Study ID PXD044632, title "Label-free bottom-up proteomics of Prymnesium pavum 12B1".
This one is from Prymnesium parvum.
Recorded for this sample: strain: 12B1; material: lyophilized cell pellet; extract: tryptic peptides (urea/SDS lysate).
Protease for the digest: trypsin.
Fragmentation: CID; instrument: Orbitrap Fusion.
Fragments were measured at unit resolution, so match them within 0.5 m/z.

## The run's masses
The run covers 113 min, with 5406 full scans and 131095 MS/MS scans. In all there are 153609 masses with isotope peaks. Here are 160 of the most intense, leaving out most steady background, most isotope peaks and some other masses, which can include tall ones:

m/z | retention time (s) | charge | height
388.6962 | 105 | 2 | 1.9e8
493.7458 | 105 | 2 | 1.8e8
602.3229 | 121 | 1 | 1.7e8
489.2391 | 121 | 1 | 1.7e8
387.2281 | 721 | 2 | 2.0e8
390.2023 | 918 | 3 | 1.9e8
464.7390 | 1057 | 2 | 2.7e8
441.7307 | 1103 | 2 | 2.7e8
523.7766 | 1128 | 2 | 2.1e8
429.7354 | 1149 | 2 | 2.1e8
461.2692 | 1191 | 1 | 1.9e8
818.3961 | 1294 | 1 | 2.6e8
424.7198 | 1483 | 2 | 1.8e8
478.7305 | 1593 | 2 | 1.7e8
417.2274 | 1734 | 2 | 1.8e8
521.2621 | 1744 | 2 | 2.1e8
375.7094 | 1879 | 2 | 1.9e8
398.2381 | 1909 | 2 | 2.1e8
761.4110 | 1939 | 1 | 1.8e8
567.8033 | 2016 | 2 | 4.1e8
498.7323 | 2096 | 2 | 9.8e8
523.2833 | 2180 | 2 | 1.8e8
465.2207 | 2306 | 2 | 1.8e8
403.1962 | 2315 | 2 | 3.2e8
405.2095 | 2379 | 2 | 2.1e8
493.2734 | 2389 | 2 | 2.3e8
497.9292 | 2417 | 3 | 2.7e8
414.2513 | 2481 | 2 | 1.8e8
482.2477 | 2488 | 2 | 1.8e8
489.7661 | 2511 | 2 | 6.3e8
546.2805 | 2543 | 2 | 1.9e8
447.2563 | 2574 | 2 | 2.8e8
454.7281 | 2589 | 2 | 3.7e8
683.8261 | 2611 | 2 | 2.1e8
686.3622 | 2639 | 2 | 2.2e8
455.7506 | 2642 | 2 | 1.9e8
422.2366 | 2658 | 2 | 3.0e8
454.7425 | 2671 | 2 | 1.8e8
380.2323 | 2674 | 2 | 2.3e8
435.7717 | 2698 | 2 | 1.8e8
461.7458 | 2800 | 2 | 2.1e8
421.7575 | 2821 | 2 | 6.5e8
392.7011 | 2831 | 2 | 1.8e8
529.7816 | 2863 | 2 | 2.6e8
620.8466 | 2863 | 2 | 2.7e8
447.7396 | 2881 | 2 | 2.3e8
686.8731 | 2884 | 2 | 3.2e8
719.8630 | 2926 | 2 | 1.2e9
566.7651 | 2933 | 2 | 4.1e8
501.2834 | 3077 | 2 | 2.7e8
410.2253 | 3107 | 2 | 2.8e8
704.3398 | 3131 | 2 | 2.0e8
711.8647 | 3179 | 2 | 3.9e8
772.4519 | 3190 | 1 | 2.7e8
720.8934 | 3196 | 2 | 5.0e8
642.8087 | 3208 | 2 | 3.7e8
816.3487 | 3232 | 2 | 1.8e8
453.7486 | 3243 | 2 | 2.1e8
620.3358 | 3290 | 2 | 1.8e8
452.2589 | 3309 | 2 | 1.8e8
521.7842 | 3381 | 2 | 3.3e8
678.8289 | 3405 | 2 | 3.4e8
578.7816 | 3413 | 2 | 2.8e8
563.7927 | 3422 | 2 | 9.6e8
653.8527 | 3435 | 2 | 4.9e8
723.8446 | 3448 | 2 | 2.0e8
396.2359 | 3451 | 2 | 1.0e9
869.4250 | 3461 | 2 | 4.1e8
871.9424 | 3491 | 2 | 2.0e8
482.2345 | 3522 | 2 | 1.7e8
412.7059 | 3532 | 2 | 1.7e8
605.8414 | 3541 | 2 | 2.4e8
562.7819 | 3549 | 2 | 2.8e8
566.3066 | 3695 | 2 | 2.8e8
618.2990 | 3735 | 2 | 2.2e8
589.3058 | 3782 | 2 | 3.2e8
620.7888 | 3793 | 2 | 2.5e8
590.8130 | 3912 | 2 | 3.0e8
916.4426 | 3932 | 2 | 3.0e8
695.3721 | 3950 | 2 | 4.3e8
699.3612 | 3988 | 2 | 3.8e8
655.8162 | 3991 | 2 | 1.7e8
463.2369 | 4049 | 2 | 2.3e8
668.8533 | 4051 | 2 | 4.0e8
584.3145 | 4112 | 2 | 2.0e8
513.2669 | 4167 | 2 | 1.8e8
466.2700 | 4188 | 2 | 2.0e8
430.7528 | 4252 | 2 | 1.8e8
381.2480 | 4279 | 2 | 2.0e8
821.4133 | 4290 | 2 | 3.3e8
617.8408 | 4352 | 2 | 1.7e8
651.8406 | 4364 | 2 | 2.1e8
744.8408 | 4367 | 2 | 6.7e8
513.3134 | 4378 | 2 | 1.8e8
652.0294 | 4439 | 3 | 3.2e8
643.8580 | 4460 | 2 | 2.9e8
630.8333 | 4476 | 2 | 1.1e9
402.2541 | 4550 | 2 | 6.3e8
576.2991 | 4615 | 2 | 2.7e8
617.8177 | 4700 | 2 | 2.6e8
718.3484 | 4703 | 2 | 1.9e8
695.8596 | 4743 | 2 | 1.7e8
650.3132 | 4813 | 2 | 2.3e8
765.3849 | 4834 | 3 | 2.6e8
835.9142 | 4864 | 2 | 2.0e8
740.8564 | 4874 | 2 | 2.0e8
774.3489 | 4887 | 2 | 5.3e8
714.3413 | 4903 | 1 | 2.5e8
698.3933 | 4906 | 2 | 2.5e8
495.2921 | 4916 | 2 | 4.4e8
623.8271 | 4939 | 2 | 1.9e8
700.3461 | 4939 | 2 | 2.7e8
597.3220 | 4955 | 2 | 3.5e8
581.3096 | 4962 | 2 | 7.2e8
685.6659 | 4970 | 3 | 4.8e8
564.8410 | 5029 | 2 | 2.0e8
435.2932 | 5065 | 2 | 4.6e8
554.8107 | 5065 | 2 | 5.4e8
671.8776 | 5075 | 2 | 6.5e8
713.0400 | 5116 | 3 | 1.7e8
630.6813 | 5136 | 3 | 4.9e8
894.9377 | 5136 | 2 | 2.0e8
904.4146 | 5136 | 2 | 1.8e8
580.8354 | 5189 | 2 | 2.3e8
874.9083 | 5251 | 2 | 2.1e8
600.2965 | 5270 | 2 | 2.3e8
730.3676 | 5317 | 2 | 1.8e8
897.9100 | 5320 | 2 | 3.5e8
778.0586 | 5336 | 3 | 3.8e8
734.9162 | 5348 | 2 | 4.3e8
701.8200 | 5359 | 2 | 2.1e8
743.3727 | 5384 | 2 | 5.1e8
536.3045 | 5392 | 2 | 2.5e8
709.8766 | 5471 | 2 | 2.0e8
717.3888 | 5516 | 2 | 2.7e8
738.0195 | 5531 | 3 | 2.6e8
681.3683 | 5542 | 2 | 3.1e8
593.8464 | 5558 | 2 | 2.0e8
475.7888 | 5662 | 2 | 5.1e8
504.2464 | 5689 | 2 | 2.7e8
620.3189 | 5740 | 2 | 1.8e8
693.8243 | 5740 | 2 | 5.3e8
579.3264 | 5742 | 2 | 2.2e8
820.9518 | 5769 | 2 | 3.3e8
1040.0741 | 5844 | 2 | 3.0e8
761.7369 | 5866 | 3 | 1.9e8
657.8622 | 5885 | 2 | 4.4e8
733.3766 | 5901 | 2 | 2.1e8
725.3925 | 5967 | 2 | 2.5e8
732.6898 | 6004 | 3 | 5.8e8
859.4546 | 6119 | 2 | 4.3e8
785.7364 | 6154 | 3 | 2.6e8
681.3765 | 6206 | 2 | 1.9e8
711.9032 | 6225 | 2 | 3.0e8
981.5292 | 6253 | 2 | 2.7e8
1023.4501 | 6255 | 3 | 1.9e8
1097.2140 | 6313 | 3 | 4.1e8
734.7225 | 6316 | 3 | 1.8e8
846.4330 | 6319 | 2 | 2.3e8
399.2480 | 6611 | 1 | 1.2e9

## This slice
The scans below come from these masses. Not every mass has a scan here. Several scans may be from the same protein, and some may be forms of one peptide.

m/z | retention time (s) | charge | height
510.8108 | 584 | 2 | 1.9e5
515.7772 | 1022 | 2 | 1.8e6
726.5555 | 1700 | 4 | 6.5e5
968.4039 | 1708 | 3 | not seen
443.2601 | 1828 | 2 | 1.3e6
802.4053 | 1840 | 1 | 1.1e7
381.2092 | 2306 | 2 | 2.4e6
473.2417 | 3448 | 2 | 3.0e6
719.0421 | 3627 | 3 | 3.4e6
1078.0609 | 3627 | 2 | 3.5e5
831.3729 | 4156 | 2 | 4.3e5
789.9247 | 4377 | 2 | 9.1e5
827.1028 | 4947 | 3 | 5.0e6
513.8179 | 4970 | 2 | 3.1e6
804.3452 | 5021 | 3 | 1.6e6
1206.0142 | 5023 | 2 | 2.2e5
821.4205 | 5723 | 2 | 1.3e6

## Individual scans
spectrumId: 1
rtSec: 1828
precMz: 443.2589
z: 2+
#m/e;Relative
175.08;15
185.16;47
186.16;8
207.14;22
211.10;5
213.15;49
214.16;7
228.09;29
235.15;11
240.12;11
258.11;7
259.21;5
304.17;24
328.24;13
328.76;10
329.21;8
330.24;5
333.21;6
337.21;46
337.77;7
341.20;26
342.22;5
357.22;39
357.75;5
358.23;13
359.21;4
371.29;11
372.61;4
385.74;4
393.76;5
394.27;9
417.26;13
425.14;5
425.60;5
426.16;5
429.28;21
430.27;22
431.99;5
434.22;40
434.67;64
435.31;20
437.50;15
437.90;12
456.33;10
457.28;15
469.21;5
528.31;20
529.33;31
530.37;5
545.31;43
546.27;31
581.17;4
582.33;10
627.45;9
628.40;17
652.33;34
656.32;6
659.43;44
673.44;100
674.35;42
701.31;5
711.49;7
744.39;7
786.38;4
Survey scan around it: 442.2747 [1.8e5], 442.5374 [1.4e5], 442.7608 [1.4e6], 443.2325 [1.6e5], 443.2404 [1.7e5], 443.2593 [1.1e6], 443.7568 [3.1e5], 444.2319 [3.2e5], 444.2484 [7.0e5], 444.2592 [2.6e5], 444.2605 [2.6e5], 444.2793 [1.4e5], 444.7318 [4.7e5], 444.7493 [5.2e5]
Proposed peptide: VLQQIER, probability 0.90
Protein: Pinin/SDK/MemA protein domain-containing protein (AB1Y20_021376, A0AB34JIH7)
Explained peaks: y1 +R = 175.08 | y2 +E = 304.17 | y3 +I = 417.26 | y4 +Q = 545.31 | y5 +Q = 673.44 | y5++ = 337.21 | y6 +L = 786.38 | y6++ = 393.76 | b2 +VL = 213.15 | b3 +Q = 341.20 | b4 +Q = 469.21 | b5 +I = 582.33 | b6 +E = 711.49 | y4-NH3 = 528.31 | y5-NH3 = 656.32 | a2 = 185.16 | parent-H2O++ = 434.22 | y5 isotope = 674.35

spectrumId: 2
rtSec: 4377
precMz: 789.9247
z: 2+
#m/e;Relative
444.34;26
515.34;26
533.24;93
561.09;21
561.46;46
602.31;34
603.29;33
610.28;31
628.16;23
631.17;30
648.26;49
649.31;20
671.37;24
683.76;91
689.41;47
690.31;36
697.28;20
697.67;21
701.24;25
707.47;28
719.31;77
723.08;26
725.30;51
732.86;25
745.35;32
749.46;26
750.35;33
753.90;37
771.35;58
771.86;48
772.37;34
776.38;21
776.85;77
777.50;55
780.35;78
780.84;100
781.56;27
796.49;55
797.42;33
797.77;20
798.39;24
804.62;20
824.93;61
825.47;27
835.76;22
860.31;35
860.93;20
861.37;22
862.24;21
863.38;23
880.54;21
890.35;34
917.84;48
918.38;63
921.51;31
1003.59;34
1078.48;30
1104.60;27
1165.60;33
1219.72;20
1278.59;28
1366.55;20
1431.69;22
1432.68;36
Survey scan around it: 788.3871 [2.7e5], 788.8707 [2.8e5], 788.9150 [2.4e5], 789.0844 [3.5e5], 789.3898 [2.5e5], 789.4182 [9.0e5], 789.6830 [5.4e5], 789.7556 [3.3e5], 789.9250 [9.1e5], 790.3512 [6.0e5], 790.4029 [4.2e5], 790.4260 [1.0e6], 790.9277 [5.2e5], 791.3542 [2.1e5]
Proposed peptide: VLFDTAQDKPVAFK, probability 0.99
Protein: peptidylprolyl isomerase (AB1Y20_003347, A0AB34JBN2)
Explained peaks: y5 = 561.46 | y6 +K = 689.41 | y7 +D = 804.62 | y9 +AQ = 1003.59 | y10 +T = 1104.60 | y11 +D = 1219.72 | y11++ = 610.28 | y12 +F = 1366.55 | y12++ = 683.76 | b8 = 890.35 | b13 = 1432.68 | y6-H2O = 671.37 | parent-H2O++ = 780.84

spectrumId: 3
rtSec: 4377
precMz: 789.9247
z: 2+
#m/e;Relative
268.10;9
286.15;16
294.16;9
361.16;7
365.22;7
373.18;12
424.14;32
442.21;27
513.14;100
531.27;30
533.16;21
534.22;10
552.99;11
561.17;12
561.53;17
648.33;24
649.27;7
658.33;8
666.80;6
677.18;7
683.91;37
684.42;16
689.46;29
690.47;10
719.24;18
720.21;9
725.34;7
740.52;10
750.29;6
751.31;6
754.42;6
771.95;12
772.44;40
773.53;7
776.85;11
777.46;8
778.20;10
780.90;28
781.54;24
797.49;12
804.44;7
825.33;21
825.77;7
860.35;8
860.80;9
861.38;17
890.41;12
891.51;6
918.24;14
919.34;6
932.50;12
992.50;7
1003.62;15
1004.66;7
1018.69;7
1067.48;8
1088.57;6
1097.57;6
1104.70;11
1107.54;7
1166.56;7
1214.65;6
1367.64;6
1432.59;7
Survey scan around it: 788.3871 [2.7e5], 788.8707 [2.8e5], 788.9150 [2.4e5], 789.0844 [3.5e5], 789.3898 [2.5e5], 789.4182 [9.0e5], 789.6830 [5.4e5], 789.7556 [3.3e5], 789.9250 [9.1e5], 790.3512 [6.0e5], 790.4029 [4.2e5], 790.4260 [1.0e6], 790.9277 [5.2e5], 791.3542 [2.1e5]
The same precursor as scan 2 and at about the same time. The peaks in common include that scan's b8, y5, y6, y7, y9, y10 and y12++.
Proposed peptide: VLFDTAQDKPVAFK, probability 0.99
Protein: peptidylprolyl isomerase (AB1Y20_003347, A0AB34JBN2)
Explained peaks: y2 +FK = 294.16 | y3 +A = 365.22 | y5 +PV = 561.53 | y6 +K = 689.46 | y7 +D = 804.44 | y8 +Q = 932.50 | y9 +A = 1003.62 | y10 +T = 1104.70 | y10++ = 552.99 | y12++ +FD = 683.91 | y13++ +L = 740.52 | b8 = 890.41 | b9 +K = 1018.69 | b11 +PV = 1214.65 | b10-H2O = 1097.57 | parent-H2O++ = 780.90 | y6 isotope = 690.47 | b8 isotope = 891.51 | y9 isotope = 1004.66

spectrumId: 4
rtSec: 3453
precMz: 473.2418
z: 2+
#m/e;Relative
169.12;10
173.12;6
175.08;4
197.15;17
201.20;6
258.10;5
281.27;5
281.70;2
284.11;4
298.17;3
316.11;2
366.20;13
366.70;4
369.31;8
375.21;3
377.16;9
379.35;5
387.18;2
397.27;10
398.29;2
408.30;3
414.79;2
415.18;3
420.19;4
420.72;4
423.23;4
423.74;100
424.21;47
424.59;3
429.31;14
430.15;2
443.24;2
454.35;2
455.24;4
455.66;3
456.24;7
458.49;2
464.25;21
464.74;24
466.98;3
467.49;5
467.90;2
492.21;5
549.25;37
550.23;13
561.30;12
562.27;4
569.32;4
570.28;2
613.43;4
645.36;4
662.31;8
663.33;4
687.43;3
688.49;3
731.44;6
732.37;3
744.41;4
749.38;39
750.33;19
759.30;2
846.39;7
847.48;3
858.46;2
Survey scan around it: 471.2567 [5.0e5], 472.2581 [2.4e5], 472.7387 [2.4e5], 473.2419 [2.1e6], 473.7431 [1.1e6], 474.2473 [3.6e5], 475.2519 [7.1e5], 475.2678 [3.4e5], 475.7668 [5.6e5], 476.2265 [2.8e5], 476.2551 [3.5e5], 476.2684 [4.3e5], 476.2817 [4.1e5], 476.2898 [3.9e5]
Proposed peptide: VPSLGDAMR, probability 0.99
Protein: protochlorophyllide reductase (AB1Y20_004743, A0AB34IZP1)
Explained peaks: y1 +R = 175.08 | y3 +AM = 377.16 | y4 +D = 492.21 | y5 +G = 549.25 | y6 +L = 662.31 | y7 +S = 749.38 | y7++ = 375.21 | y8 +P = 846.39 | y8++ = 423.74 | b2 +VP = 197.15 | b3 +S = 284.11 | b4 +L = 397.27 | b5 +G = 454.35 | b6 +D = 569.32 | y6-NH3 = 645.36 | y7-H2O = 731.44 | y7-H2O++ = 366.20 | a2 = 169.12 | parent-H2O++ = 464.25 | b4 isotope = 398.29 | y5 isotope = 550.23 | y6 isotope = 663.33 | y7 isotope = 750.33 | y8 isotope = 847.48

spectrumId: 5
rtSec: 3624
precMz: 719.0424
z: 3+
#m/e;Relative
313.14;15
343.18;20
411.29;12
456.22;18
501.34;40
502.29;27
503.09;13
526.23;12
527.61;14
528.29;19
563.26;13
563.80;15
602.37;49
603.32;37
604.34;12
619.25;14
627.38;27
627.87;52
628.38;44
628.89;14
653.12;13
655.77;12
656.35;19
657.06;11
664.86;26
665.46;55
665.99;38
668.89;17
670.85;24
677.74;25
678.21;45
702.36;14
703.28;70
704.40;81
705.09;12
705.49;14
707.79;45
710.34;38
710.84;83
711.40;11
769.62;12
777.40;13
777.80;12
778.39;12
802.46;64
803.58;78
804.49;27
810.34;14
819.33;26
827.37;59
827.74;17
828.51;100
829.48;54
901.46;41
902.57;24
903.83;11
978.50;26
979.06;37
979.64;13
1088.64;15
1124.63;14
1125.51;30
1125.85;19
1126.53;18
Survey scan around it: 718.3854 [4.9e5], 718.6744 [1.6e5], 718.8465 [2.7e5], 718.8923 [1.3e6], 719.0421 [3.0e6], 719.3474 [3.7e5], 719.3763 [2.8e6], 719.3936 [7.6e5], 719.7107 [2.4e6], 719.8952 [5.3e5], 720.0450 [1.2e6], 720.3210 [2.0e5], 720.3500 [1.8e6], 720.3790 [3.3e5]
Proposed peptide: SLTDKGPQPGSGEVVTTPSGLK, probability 0.90
Protein: peptidylprolyl isomerase (AB1Y20_003347, A0AB34JBN2)
Explained peaks: y5 = 501.34 | y6 +T = 602.37 | y7 +T = 703.28 | y8 +V = 802.46 | y9 +V = 901.46 | y14++ = 664.86 | y20++ = 978.50 | b8 = 827.37 | b12 = 1125.51 | b12++ = 563.26 | b13++ +E = 627.87 | b5-NH3 = 528.29 | b8-NH3 = 810.34 | y16++ or b16++ = 777.40 | y9 isotope = 902.57

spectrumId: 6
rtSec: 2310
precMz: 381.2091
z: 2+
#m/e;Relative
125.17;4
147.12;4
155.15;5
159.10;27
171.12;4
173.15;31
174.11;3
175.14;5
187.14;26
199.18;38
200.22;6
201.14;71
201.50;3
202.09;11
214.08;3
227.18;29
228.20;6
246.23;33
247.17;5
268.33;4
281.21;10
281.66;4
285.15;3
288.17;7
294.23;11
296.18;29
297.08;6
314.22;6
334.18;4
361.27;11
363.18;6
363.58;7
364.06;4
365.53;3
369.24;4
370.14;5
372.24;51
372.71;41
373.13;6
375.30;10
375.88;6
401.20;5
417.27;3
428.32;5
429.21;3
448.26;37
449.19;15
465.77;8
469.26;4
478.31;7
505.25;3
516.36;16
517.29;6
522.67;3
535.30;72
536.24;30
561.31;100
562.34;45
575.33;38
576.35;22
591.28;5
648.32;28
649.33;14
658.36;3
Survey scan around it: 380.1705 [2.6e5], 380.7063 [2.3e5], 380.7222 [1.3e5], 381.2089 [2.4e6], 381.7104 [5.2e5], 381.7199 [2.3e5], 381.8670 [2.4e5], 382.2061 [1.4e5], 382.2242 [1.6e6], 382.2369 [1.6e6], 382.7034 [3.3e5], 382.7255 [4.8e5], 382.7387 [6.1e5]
Proposed peptide: LSLSDAR, probability 0.99
Protein: protochlorophyllide reductase (AB1Y20_004743, A0AB34IZP1)
Explained peaks: y1 +R = 175.14 | y2 +A = 246.23 | y3 +D = 361.27 | y4 +S = 448.26 | y5 +L = 561.31 | y5++ = 281.21 | y6 +S = 648.32 | b2 +LS = 201.14 | b3 +L = 314.22 | b4 +S = 401.20 | b5 +D = 516.36 | b3-H2O = 296.18 | a2 = 173.15 | parent-H2O++ = 372.24 | y4 isotope = 449.19 | b5 isotope = 517.29 | y5 isotope = 562.34 | y6 isotope = 649.33

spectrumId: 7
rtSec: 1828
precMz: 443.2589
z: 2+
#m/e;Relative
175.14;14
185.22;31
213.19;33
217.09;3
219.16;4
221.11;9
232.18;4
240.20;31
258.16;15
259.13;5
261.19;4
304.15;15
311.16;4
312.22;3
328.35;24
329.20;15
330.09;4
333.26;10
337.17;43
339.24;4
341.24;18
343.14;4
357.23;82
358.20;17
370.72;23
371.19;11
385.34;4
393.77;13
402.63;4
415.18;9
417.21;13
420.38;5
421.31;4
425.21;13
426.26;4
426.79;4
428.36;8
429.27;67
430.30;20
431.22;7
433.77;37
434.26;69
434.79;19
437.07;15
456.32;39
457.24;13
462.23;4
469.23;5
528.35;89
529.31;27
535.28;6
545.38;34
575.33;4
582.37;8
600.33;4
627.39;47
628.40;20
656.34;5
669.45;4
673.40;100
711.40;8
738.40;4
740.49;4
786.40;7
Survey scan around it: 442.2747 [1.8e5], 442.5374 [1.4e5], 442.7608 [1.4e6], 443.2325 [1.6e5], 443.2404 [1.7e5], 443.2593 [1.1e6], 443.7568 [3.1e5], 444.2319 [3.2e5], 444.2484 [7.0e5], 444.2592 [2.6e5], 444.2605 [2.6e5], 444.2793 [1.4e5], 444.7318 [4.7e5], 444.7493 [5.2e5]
The same precursor as scan 1 and at about the same time. The peaks in common include scan 1's y1, y2, y3, y4, y5, y5++, y6 and y6++.
Proposed peptide: VLQQIER, probability 0.90
Protein: Pinin/SDK/MemA protein domain-containing protein (AB1Y20_021376, A0AB34JIH7)
Explained peaks: y1 +R = 175.14 | y2 +E = 304.15 | y3 +I = 417.21 | y4 +Q = 545.38 | y5 +Q = 673.40 | y5++ = 337.17 | y6 +L = 786.40 | y6++ = 393.77 | b2 +VL = 213.19 | b3 +Q = 341.24 | b4 +Q = 469.23 | b5 +I = 582.37 | b6 +E = 711.40 | y5-NH3 = 656.34 | y5-H2O++ = 328.35 | a2 = 185.22 | parent-H2O++ = 434.26

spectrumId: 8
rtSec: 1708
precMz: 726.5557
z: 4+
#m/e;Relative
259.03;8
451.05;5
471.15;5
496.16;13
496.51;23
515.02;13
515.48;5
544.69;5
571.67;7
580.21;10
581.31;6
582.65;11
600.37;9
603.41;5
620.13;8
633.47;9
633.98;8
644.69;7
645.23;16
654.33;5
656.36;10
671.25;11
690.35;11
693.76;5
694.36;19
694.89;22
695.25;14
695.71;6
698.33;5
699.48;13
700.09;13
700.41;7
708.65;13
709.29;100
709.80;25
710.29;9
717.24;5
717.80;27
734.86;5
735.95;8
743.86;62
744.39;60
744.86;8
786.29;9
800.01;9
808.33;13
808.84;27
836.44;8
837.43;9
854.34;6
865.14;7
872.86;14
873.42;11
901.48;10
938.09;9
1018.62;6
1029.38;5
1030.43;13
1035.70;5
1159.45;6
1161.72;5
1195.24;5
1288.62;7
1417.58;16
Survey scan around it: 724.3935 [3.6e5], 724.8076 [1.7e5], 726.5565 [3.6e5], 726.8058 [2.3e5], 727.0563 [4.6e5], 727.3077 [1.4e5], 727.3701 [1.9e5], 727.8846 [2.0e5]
Proposed peptide: RGEQEADDEEEEPANDDKGVGNGESAR, probability 0.99
Protein: Pinin/SDK/MemA protein domain-containing protein (AB1Y20_021376, A0AB34JIH7)
Explained peaks: y6 = 633.47 | y7 +G = 690.35 | y15++ = 743.86 | y15+++ = 496.51 | y16++ +E = 808.33 | y17++ +E = 872.86 | y17+++ = 582.65 | b4 = 471.15 | b5 +E = 600.37 | b6 +A = 671.25 | b7 +D = 786.29 | b8 +D = 901.48 | b9 +E = 1030.43 | b10 +E = 1159.45 | b10++ = 580.21 | b11 +E = 1288.62 | b11++ = 645.23 | b12 +E = 1417.58 | b12++ = 709.29 | b18++ = 1029.38 | y15-H2O++ = 734.86 | b6-NH3 = 654.33

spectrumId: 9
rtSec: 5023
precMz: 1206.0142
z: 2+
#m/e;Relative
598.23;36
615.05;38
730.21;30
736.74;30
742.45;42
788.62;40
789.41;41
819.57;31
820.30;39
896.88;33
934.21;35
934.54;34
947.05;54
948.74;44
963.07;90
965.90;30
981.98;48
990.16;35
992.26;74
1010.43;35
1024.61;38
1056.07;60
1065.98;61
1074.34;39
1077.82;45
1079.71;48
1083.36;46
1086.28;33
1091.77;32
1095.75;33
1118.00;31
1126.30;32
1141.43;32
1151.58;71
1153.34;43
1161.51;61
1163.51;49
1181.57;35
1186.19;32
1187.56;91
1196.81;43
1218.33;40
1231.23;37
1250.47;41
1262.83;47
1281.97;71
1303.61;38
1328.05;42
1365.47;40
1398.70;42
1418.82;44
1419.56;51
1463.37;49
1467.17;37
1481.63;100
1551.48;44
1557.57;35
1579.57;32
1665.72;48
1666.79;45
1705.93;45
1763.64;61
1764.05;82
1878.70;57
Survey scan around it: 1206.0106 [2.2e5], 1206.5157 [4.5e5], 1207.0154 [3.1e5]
Proposed peptide: SRLEEC[+57.0215]LGSEEEC[+57.0215]AIDEADAK, probability 0.90
Protein: protochlorophyllide reductase (AB1Y20_004743, A0AB34IZP1)
Explained peaks: y9 = 992.26 | y11 +EE = 1250.47 | b10 = 1161.51 | b12 +EE = 1419.56 | b13 +C[+57.0215] = 1579.57 | b15 +AI = 1763.64 | b16 +D = 1878.70 | b5-NH3 = 598.23 | parent-H2O++ = 1196.81

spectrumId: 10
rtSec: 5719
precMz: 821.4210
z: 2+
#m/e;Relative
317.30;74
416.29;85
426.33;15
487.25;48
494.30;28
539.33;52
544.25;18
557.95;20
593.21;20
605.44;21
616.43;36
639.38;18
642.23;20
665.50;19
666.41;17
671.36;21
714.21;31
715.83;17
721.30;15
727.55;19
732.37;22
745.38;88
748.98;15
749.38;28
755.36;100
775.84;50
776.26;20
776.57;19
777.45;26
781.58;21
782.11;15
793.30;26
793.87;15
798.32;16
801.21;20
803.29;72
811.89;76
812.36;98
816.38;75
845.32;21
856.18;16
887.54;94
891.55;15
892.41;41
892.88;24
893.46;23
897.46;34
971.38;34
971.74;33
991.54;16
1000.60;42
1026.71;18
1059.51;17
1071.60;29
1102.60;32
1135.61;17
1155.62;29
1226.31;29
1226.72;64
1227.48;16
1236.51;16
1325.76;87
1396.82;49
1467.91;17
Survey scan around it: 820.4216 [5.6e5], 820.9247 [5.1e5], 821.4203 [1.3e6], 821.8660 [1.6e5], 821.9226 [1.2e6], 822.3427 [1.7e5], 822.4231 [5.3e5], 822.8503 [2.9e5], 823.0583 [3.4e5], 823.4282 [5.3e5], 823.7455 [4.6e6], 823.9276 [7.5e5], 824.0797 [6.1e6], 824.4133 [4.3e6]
Proposed peptide: AEVEAAALAAEEAVAAR, probability 0.99
Protein: protochlorophyllide reductase (AB1Y20_004743, A0AB34IZP1)
Explained peaks: y3 +AAR = 317.30 | y4 +V = 416.29 | y5 +A = 487.25 | y6 +E = 616.43 | y7 +E = 745.38 | y8 +A = 816.38 | y9 +A = 887.54 | y10 +L = 1000.60 | y11 +A = 1071.60 | b7 = 642.23 | b8 +L = 755.36 | b10 +AA = 897.46 | b11 +E = 1026.71 | b12 +E = 1155.62 | b13 +A = 1226.72 | b14 +V = 1325.76 | b15 +A = 1396.82 | b16 +A = 1467.91 | parent-H2O++ = 812.36

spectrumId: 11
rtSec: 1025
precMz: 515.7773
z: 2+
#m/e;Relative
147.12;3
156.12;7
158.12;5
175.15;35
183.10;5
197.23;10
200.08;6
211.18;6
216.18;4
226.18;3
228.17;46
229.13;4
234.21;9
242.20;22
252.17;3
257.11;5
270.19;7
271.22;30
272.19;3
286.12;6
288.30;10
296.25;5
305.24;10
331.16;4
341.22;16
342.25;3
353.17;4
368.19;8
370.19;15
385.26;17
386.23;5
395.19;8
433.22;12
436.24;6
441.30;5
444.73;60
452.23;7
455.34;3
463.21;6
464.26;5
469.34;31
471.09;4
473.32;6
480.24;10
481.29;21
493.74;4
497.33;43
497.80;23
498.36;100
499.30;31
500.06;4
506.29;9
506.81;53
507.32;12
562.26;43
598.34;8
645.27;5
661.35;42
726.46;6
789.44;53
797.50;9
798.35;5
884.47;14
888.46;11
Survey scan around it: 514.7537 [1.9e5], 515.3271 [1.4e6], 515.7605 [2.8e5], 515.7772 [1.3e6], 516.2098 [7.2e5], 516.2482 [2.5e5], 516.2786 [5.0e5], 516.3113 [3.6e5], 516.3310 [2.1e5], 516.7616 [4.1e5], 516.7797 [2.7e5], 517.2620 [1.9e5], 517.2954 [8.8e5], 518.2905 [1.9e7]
Proposed peptide: AAVQVEQASK, probability 0.99
Protein: Endothelin-converting enzyme 1 (AB1Y20_018229, A0AB34JNN3)
Explained peaks: y1 +K = 147.12 | y2 +S = 234.21 | y3 +A = 305.24 | y4 +Q = 433.22 | y5 +E = 562.26 | y6 +V = 661.35 | y6++ = 331.16 | y7 +Q = 789.44 | y7++ = 395.19 | y8 +V = 888.46 | y8++ = 444.73 | y9++ +A = 480.24 | b3 +AAV = 242.20 | b4 +Q = 370.19 | b5 +V = 469.34 | b6 +E = 598.34 | b7 +Q = 726.46 | b8 +A = 797.50 | b9 +S = 884.47 | y2-H2O = 216.18 | b4-NH3 = 353.17 | b5-NH3 = 452.23 | a5 = 441.30 | parent-H2O++ = 506.81 | b8 isotope = 798.35

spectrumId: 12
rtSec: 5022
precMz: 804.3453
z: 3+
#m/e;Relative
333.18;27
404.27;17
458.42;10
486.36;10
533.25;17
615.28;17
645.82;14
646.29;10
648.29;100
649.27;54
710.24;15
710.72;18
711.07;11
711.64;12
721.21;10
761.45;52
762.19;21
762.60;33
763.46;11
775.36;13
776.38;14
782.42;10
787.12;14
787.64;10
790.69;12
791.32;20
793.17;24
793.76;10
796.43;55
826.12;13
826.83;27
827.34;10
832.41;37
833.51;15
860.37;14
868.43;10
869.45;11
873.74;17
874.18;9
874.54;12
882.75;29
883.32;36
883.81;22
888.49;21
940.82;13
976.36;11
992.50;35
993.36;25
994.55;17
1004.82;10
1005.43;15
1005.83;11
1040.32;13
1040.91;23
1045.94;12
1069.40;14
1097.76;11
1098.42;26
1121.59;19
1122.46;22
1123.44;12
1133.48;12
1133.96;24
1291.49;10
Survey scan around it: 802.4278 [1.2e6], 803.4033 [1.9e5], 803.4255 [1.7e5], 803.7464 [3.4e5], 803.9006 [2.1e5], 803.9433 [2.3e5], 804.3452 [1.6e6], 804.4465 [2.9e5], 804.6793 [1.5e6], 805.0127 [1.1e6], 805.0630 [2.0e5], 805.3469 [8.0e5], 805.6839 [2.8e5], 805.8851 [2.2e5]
Proposed peptide: SRLEEC[+57.0215]LGSEEEC[+57.0215]AIDEADAK, probability 0.99
Protein: protochlorophyllide reductase (AB1Y20_004743, A0AB34IZP1)
Explained peaks: y3 +DAK = 333.18 | y4 +A = 404.27 | y5 +E = 533.25 | y6 +D = 648.29 | y7 +I = 761.45 | y8 +A = 832.41 | y9 +C[+57.0215] = 992.50 | y10 +E = 1121.59 | b4 = 486.36 | b5 +E = 615.28 | b6 +C[+57.0215] = 775.36 | b7 +L = 888.49 | b11++ = 645.82 | b13++ +EC[+57.0215] = 790.69 | b14++ +A = 826.12 | b15++ +I = 882.75 | b17++ +DE = 1004.82 | b18++ +A = 1040.32 | b19++ +D = 1097.76 | y6 isotope = 649.27 | y8 isotope = 833.51 | y9 isotope = 993.36

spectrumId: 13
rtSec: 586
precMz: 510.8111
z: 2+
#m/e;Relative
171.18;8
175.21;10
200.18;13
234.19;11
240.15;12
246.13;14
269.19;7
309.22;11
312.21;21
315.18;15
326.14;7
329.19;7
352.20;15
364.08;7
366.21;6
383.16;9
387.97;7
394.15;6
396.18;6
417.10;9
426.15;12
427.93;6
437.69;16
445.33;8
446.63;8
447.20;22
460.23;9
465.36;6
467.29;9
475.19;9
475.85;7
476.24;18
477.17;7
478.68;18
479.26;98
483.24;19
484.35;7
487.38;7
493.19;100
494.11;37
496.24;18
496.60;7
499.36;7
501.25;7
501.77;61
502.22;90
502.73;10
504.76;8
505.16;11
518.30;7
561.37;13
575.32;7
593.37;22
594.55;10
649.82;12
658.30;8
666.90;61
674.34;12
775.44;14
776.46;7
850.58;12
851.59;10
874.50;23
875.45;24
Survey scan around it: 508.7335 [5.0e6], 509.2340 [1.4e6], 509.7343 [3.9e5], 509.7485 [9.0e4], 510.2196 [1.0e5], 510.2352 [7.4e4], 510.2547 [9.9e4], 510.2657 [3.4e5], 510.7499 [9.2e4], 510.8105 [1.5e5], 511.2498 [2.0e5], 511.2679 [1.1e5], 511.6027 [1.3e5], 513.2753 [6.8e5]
Proposed peptide: AVEKPLHVK, probability 0.99
Protein: EF-hand domain-containing protein (AB1Y20_016120, A0AB34K3D1)
Explained peaks: y2 +VK = 246.13 | y3 +H = 383.16 | y4 +L = 496.24 | y5 +P = 593.37 | y7 +EK = 850.58 | b2 +AV = 171.18 | b7 = 775.44 | b8 +V = 874.50 | y3-NH3 = 366.21 | y4-NH3 = 479.26 | y5-H2O = 575.32 | parent-H2O++ = 502.22 | y5 isotope = 594.55 | b7 isotope = 776.46

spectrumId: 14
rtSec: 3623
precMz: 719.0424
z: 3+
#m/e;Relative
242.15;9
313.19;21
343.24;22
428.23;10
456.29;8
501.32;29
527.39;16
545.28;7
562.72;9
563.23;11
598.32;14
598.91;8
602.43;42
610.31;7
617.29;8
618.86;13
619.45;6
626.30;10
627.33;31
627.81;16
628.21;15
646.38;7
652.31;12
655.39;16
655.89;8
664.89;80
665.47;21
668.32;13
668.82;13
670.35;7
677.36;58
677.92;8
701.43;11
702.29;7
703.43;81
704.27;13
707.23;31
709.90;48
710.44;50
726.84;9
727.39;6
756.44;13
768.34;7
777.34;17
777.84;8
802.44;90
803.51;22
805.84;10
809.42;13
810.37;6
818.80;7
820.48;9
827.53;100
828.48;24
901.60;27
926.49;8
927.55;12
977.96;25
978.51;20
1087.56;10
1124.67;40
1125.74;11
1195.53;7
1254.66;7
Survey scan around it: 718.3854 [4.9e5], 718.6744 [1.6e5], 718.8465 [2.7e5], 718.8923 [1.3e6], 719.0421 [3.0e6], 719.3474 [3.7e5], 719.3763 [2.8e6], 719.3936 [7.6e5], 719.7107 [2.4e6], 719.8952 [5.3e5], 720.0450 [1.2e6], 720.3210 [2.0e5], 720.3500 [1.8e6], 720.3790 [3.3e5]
The same precursor as scan 5 and at about the same time. Recurring here: that scan's b12++, b13++, y5, y6, y7, y8, y9 and y14++.
Proposed peptide: SLTDKGPQPGSGEVVTTPSGLK, probability 0.99
Protein: peptidylprolyl isomerase (AB1Y20_003347, A0AB34JBN2)
Explained peaks: y5 = 501.32 | y6 +T = 602.43 | y7 +T = 703.43 | y8 +V = 802.44 | y9 +V = 901.60 | y11 +GE = 1087.56 | y14++ +PGS = 664.89 | y17++ +GPQ = 805.84 | y19++ +DK = 927.55 | y20++ +T = 977.96 | b5 = 545.28 | b8 +GPQ = 827.53 | b12++ = 563.23 | b13 +E = 1254.66 | b13++ = 627.81 | b14++ +V = 677.36 | b15++ +V = 726.84 | y14-H2O++ = 655.89 | b5-H2O = 527.39 | b8-H2O = 809.42 | b13-H2O++ or y19+++ = 618.86 | y16++ or b16++ = 777.34 | y7 isotope = 704.27 | y8 isotope = 803.51 | b8 isotope = 828.48

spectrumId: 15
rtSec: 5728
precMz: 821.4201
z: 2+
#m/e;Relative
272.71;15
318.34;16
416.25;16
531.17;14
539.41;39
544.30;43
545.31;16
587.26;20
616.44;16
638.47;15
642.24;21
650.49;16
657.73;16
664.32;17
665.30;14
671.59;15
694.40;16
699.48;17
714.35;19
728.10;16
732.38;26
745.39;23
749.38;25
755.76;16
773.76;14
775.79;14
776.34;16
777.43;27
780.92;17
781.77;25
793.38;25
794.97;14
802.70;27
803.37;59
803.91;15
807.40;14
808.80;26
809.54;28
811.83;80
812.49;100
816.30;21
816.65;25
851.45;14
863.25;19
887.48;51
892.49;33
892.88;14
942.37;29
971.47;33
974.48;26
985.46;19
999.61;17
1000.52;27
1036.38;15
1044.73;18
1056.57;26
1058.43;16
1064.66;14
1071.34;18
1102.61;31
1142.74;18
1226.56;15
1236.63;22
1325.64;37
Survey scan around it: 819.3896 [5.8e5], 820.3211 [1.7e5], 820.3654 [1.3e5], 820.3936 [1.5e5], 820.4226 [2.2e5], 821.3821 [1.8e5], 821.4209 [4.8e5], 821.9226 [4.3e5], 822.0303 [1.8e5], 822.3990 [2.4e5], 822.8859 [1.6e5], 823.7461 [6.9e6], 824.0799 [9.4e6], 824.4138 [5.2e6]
The same precursor as scan 10 and at about the same time. The peaks in common include that scan's b13, b14, y4, y6, y7, y8, y9 and y10.
Proposed peptide: AEVEAAALAAEEAVAAR, probability 0.99
Protein: protochlorophyllide reductase (AB1Y20_004743, A0AB34IZP1)
Explained peaks: y4 = 416.25 | y6 +EA = 616.44 | y7 +E = 745.39 | y8 +A = 816.30 | y9 +A = 887.48 | y10 +L = 1000.52 | y12 +AA = 1142.74 | b7 = 642.24 | b13 = 1226.56 | b14 +V = 1325.64 | parent-H2O++ = 812.49

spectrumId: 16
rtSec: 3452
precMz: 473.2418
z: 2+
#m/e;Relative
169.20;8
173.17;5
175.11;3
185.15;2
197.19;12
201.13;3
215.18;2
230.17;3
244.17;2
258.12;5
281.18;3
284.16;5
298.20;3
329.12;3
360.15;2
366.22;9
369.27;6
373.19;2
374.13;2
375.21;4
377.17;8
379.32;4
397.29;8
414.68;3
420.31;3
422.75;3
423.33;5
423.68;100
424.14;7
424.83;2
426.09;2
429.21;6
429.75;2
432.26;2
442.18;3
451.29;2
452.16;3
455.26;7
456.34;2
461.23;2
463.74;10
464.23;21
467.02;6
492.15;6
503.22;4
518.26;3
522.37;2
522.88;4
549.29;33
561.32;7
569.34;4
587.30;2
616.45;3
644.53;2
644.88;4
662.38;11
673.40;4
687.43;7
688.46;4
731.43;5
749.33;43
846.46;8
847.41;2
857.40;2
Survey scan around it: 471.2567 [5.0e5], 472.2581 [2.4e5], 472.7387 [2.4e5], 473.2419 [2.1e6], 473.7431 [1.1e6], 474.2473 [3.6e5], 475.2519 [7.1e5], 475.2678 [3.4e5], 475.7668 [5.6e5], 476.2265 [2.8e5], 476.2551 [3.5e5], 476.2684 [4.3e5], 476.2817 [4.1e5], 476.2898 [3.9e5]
The same precursor as scan 4 and at about the same time. Recurring here: scan 4's b6, y1, y3, y5, y6, y7, y8 and y8++.
Proposed peptide: VPSLGDAMR, probability 0.99
Protein: protochlorophyllide reductase (AB1Y20_004743, A0AB34IZP1)
Explained peaks: y1 +R = 175.11 | y3 +AM = 377.17 | y5 +GD = 549.29 | y6 +L = 662.38 | y7 +S = 749.33 | y8 +P = 846.46 | y8++ = 423.68 | b2 +VP = 197.19 | b3 +S = 284.16 | b4 +L = 397.29 | b6 +GD = 569.34 | y7-H2O = 731.43 | y7-H2O++ = 366.22 | b4-H2O = 379.32 | a2 = 169.20 | a4 = 369.27 | parent-H2O++ = 464.23 | y8 isotope = 847.41

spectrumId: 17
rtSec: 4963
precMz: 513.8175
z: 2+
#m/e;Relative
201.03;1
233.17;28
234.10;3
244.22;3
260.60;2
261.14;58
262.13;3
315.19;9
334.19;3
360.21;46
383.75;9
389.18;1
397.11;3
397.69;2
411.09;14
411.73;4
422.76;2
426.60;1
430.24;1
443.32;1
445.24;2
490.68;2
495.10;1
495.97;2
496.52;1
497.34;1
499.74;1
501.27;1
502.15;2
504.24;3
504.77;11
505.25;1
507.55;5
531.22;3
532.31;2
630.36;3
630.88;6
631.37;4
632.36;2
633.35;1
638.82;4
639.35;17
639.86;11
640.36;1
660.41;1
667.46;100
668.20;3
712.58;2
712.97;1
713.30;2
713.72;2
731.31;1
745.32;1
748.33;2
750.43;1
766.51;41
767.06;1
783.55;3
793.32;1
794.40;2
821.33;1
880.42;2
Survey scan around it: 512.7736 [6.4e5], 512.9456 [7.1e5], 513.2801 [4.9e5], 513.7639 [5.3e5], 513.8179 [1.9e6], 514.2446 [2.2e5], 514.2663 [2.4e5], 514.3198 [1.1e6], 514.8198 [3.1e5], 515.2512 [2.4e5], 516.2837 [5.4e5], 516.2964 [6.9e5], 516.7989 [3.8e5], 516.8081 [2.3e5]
Proposed peptide: LFVPAALAPK, probability 0.99
Protein: peptidylprolyl isomerase (AB1Y20_003347, A0AB34JBN2)
Explained peaks: y2 +PK = 244.22 | y3 +A = 315.19 | y7 = 667.46 | y7++ = 334.19 | y8 +V = 766.51 | y8++ = 383.75 | b2 +LF = 261.14 | b3 +V = 360.21 | b8 = 783.55 | a2 = 233.17 | parent-H2O++ = 504.77

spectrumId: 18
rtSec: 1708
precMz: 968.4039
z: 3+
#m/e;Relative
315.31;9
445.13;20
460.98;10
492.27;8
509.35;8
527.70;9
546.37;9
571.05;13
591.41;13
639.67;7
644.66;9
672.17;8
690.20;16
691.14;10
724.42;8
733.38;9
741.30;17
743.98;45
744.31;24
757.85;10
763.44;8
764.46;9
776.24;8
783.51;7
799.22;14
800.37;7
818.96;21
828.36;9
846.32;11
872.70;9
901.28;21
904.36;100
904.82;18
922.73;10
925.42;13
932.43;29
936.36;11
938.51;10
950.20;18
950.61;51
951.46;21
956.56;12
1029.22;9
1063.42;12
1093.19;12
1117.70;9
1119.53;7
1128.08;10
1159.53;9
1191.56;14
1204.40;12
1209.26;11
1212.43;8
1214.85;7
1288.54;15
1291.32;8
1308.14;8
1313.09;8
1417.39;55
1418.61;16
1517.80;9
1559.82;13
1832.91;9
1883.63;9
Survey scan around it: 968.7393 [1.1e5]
Same neutral mass as scan 8, in a different charge state and at about the same time. Recurring here: scan 8's b8, b10, b11, b12, b18++, y7, y15++ and y17++.
Proposed peptide: RGEQEADDEEEEPANDDKGVGNGESAR, probability 0.90
Protein: Pinin/SDK/MemA protein domain-containing protein (AB1Y20_021376, A0AB34JIH7)
Explained peaks: y7 = 690.20 | y9 +GV = 846.32 | y12 +DDK = 1204.40 | y15++ +PAN = 743.98 | y17++ +EE = 872.70 | b8 = 901.28 | b10 +EE = 1159.53 | b11 +E = 1288.54 | b11++ = 644.66 | b12 +E = 1417.39 | b18++ = 1029.22 | y4-NH3 = 445.13 | y7-H2O = 672.17 | y9-H2O = 828.36 | b23-H2O++ = 1212.43 | b26-H2O+++ = 904.36 | b13++ or b21+++ = 757.85 | b17-H2O++ or y10-H2O = 956.56

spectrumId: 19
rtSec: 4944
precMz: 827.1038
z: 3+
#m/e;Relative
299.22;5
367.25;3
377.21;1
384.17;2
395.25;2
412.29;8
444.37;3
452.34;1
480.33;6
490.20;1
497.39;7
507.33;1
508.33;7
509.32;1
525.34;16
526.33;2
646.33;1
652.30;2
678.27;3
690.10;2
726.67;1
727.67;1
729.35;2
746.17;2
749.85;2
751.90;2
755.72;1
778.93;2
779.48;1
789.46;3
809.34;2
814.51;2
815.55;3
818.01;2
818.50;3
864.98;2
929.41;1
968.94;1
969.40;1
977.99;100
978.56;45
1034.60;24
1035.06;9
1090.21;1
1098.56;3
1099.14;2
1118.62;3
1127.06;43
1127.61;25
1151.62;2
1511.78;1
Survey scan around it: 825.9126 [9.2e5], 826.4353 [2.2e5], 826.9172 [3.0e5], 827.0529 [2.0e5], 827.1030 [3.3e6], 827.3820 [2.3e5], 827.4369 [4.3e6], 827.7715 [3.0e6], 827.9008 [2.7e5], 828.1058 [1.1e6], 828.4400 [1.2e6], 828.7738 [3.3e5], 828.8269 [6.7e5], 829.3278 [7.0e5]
Proposed peptide: LLGQLPETAVSGSYYEQAKPTVK, probability 0.90
Protein: protochlorophyllide reductase (AB1Y20_004743, A0AB34IZP1)
Explained peaks: y4 = 444.37 | y13++ = 729.35 | y15++ +AV = 814.51 | y18++ +PET = 977.99 | y19++ +L = 1034.60 | y19+++ = 690.10 | y20++ +Q = 1098.56 | y21++ +G = 1127.06 | y22+++ +L = 789.46 | b4 = 412.29 | b5 +L = 525.34 | b5-NH3 = 508.33 | a5 = 497.39 | b5-NH3 isotope = 509.32 | b5 isotope = 526.33

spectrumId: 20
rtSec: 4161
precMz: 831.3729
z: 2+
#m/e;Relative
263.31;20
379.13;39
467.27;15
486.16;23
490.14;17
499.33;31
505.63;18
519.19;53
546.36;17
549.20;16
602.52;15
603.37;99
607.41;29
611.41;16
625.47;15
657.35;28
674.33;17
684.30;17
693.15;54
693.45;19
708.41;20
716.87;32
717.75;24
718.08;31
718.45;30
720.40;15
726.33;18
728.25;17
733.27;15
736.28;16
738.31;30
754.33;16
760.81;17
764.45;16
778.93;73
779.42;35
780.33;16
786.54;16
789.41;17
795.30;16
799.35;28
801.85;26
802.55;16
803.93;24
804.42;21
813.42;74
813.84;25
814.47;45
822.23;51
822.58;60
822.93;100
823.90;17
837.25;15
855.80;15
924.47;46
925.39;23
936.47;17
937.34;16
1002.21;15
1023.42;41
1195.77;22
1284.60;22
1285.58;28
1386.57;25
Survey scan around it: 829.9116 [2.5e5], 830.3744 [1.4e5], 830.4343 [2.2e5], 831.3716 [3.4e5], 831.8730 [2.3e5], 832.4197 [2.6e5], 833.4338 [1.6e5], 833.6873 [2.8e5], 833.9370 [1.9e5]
Proposed peptide: YITGGFVSEEEAGM[+15.9949]R, probability 0.99
Protein: protochlorophyllide reductase (AB1Y20_004743, A0AB34IZP1)
Explained peaks: y3 +GM[+15.9949]R = 379.13 | y6 +EEA = 708.41 | y7 +E = 837.25 | y8 +S = 924.47 | y9 +V = 1023.42 | y12 +GGF = 1284.60 | y13++ +T = 693.15 | b7 = 738.31 | b7-H2O = 720.40 | b9-H2O = 936.47 | a6 = 611.41 | parent-H2O++ = 822.58 | y8 isotope = 925.39

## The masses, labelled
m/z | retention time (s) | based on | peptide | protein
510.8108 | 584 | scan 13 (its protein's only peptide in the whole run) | AVEKPLHVK | EF-hand domain-containing protein (A0AB34K3D1) (rests on one peptide)
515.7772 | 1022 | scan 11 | AAVQVEQASK | Endothelin-converting enzyme 1 (A0AB34JNN3)
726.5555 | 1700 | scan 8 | RGEQEADDEEEEPANDDKGVGNGESAR | Pinin/SDK/MemA protein domain-containing protein (A0AB34JIH7)
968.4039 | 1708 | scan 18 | RGEQEADDEEEEPANDDKGVGNGESAR | Pinin/SDK/MemA protein domain-containing protein (A0AB34JIH7)
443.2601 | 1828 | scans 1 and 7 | VLQQIER | Pinin/SDK/MemA protein domain-containing protein (A0AB34JIH7)
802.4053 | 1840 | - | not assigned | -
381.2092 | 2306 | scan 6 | LSLSDAR | protochlorophyllide reductase (A0AB34IZP1)
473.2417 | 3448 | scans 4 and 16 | VPSLGDAMR | protochlorophyllide reductase (A0AB34IZP1)
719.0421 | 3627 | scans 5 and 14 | SLTDKGPQPGSGEVVTTPSGLK | peptidylprolyl isomerase (A0AB34JBN2)
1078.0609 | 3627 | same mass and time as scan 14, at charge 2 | SLTDKGPQPGSGEVVTTPSGLK | peptidylprolyl isomerase (A0AB34JBN2)
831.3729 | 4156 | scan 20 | YITGGFVSEEEAGM[+15.9949]R | protochlorophyllide reductase (A0AB34IZP1)
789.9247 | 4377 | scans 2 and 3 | VLFDTAQDKPVAFK | peptidylprolyl isomerase (A0AB34JBN2)
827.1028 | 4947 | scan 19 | LLGQLPETAVSGSYYEQAKPTVK | protochlorophyllide reductase (A0AB34IZP1)
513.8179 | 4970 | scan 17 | LFVPAALAPK | peptidylprolyl isomerase (A0AB34JBN2)
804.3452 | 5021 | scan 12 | SRLEEC[+57.0215]LGSEEEC[+57.0215]AIDEADAK | protochlorophyllide reductase (A0AB34IZP1)
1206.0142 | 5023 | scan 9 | SRLEEC[+57.0215]LGSEEEC[+57.0215]AIDEADAK | protochlorophyllide reductase (A0AB34IZP1)
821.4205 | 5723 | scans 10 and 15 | AEVEAAALAAEEAVAAR | protochlorophyllide reductase (A0AB34IZP1)

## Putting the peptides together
- Scans 1, 7, 8 and 18: 2 peptides of Pinin/SDK/MemA protein domain-containing protein (AB1Y20_021376, A0AB34JIH7). These scans cover residues 42-48 and 87-113 of its 434 residues.
- Scans 2, 3, 5, 14 and 17: 3 peptides of peptidylprolyl isomerase (AB1Y20_003347, A0AB34JBN2). These scans cover residues 117-138, 169-182 and 211-220 of its 244 residues.
- Scans 4, 6, 9, 10, 12, 15, 16, 19 and 20: 6 peptides of protochlorophyllide reductase (AB1Y20_004743, A0AB34IZP1). These scans cover residues 26-34, 289-303, 457-479, 496-512 and 523-550 of its 556 residues.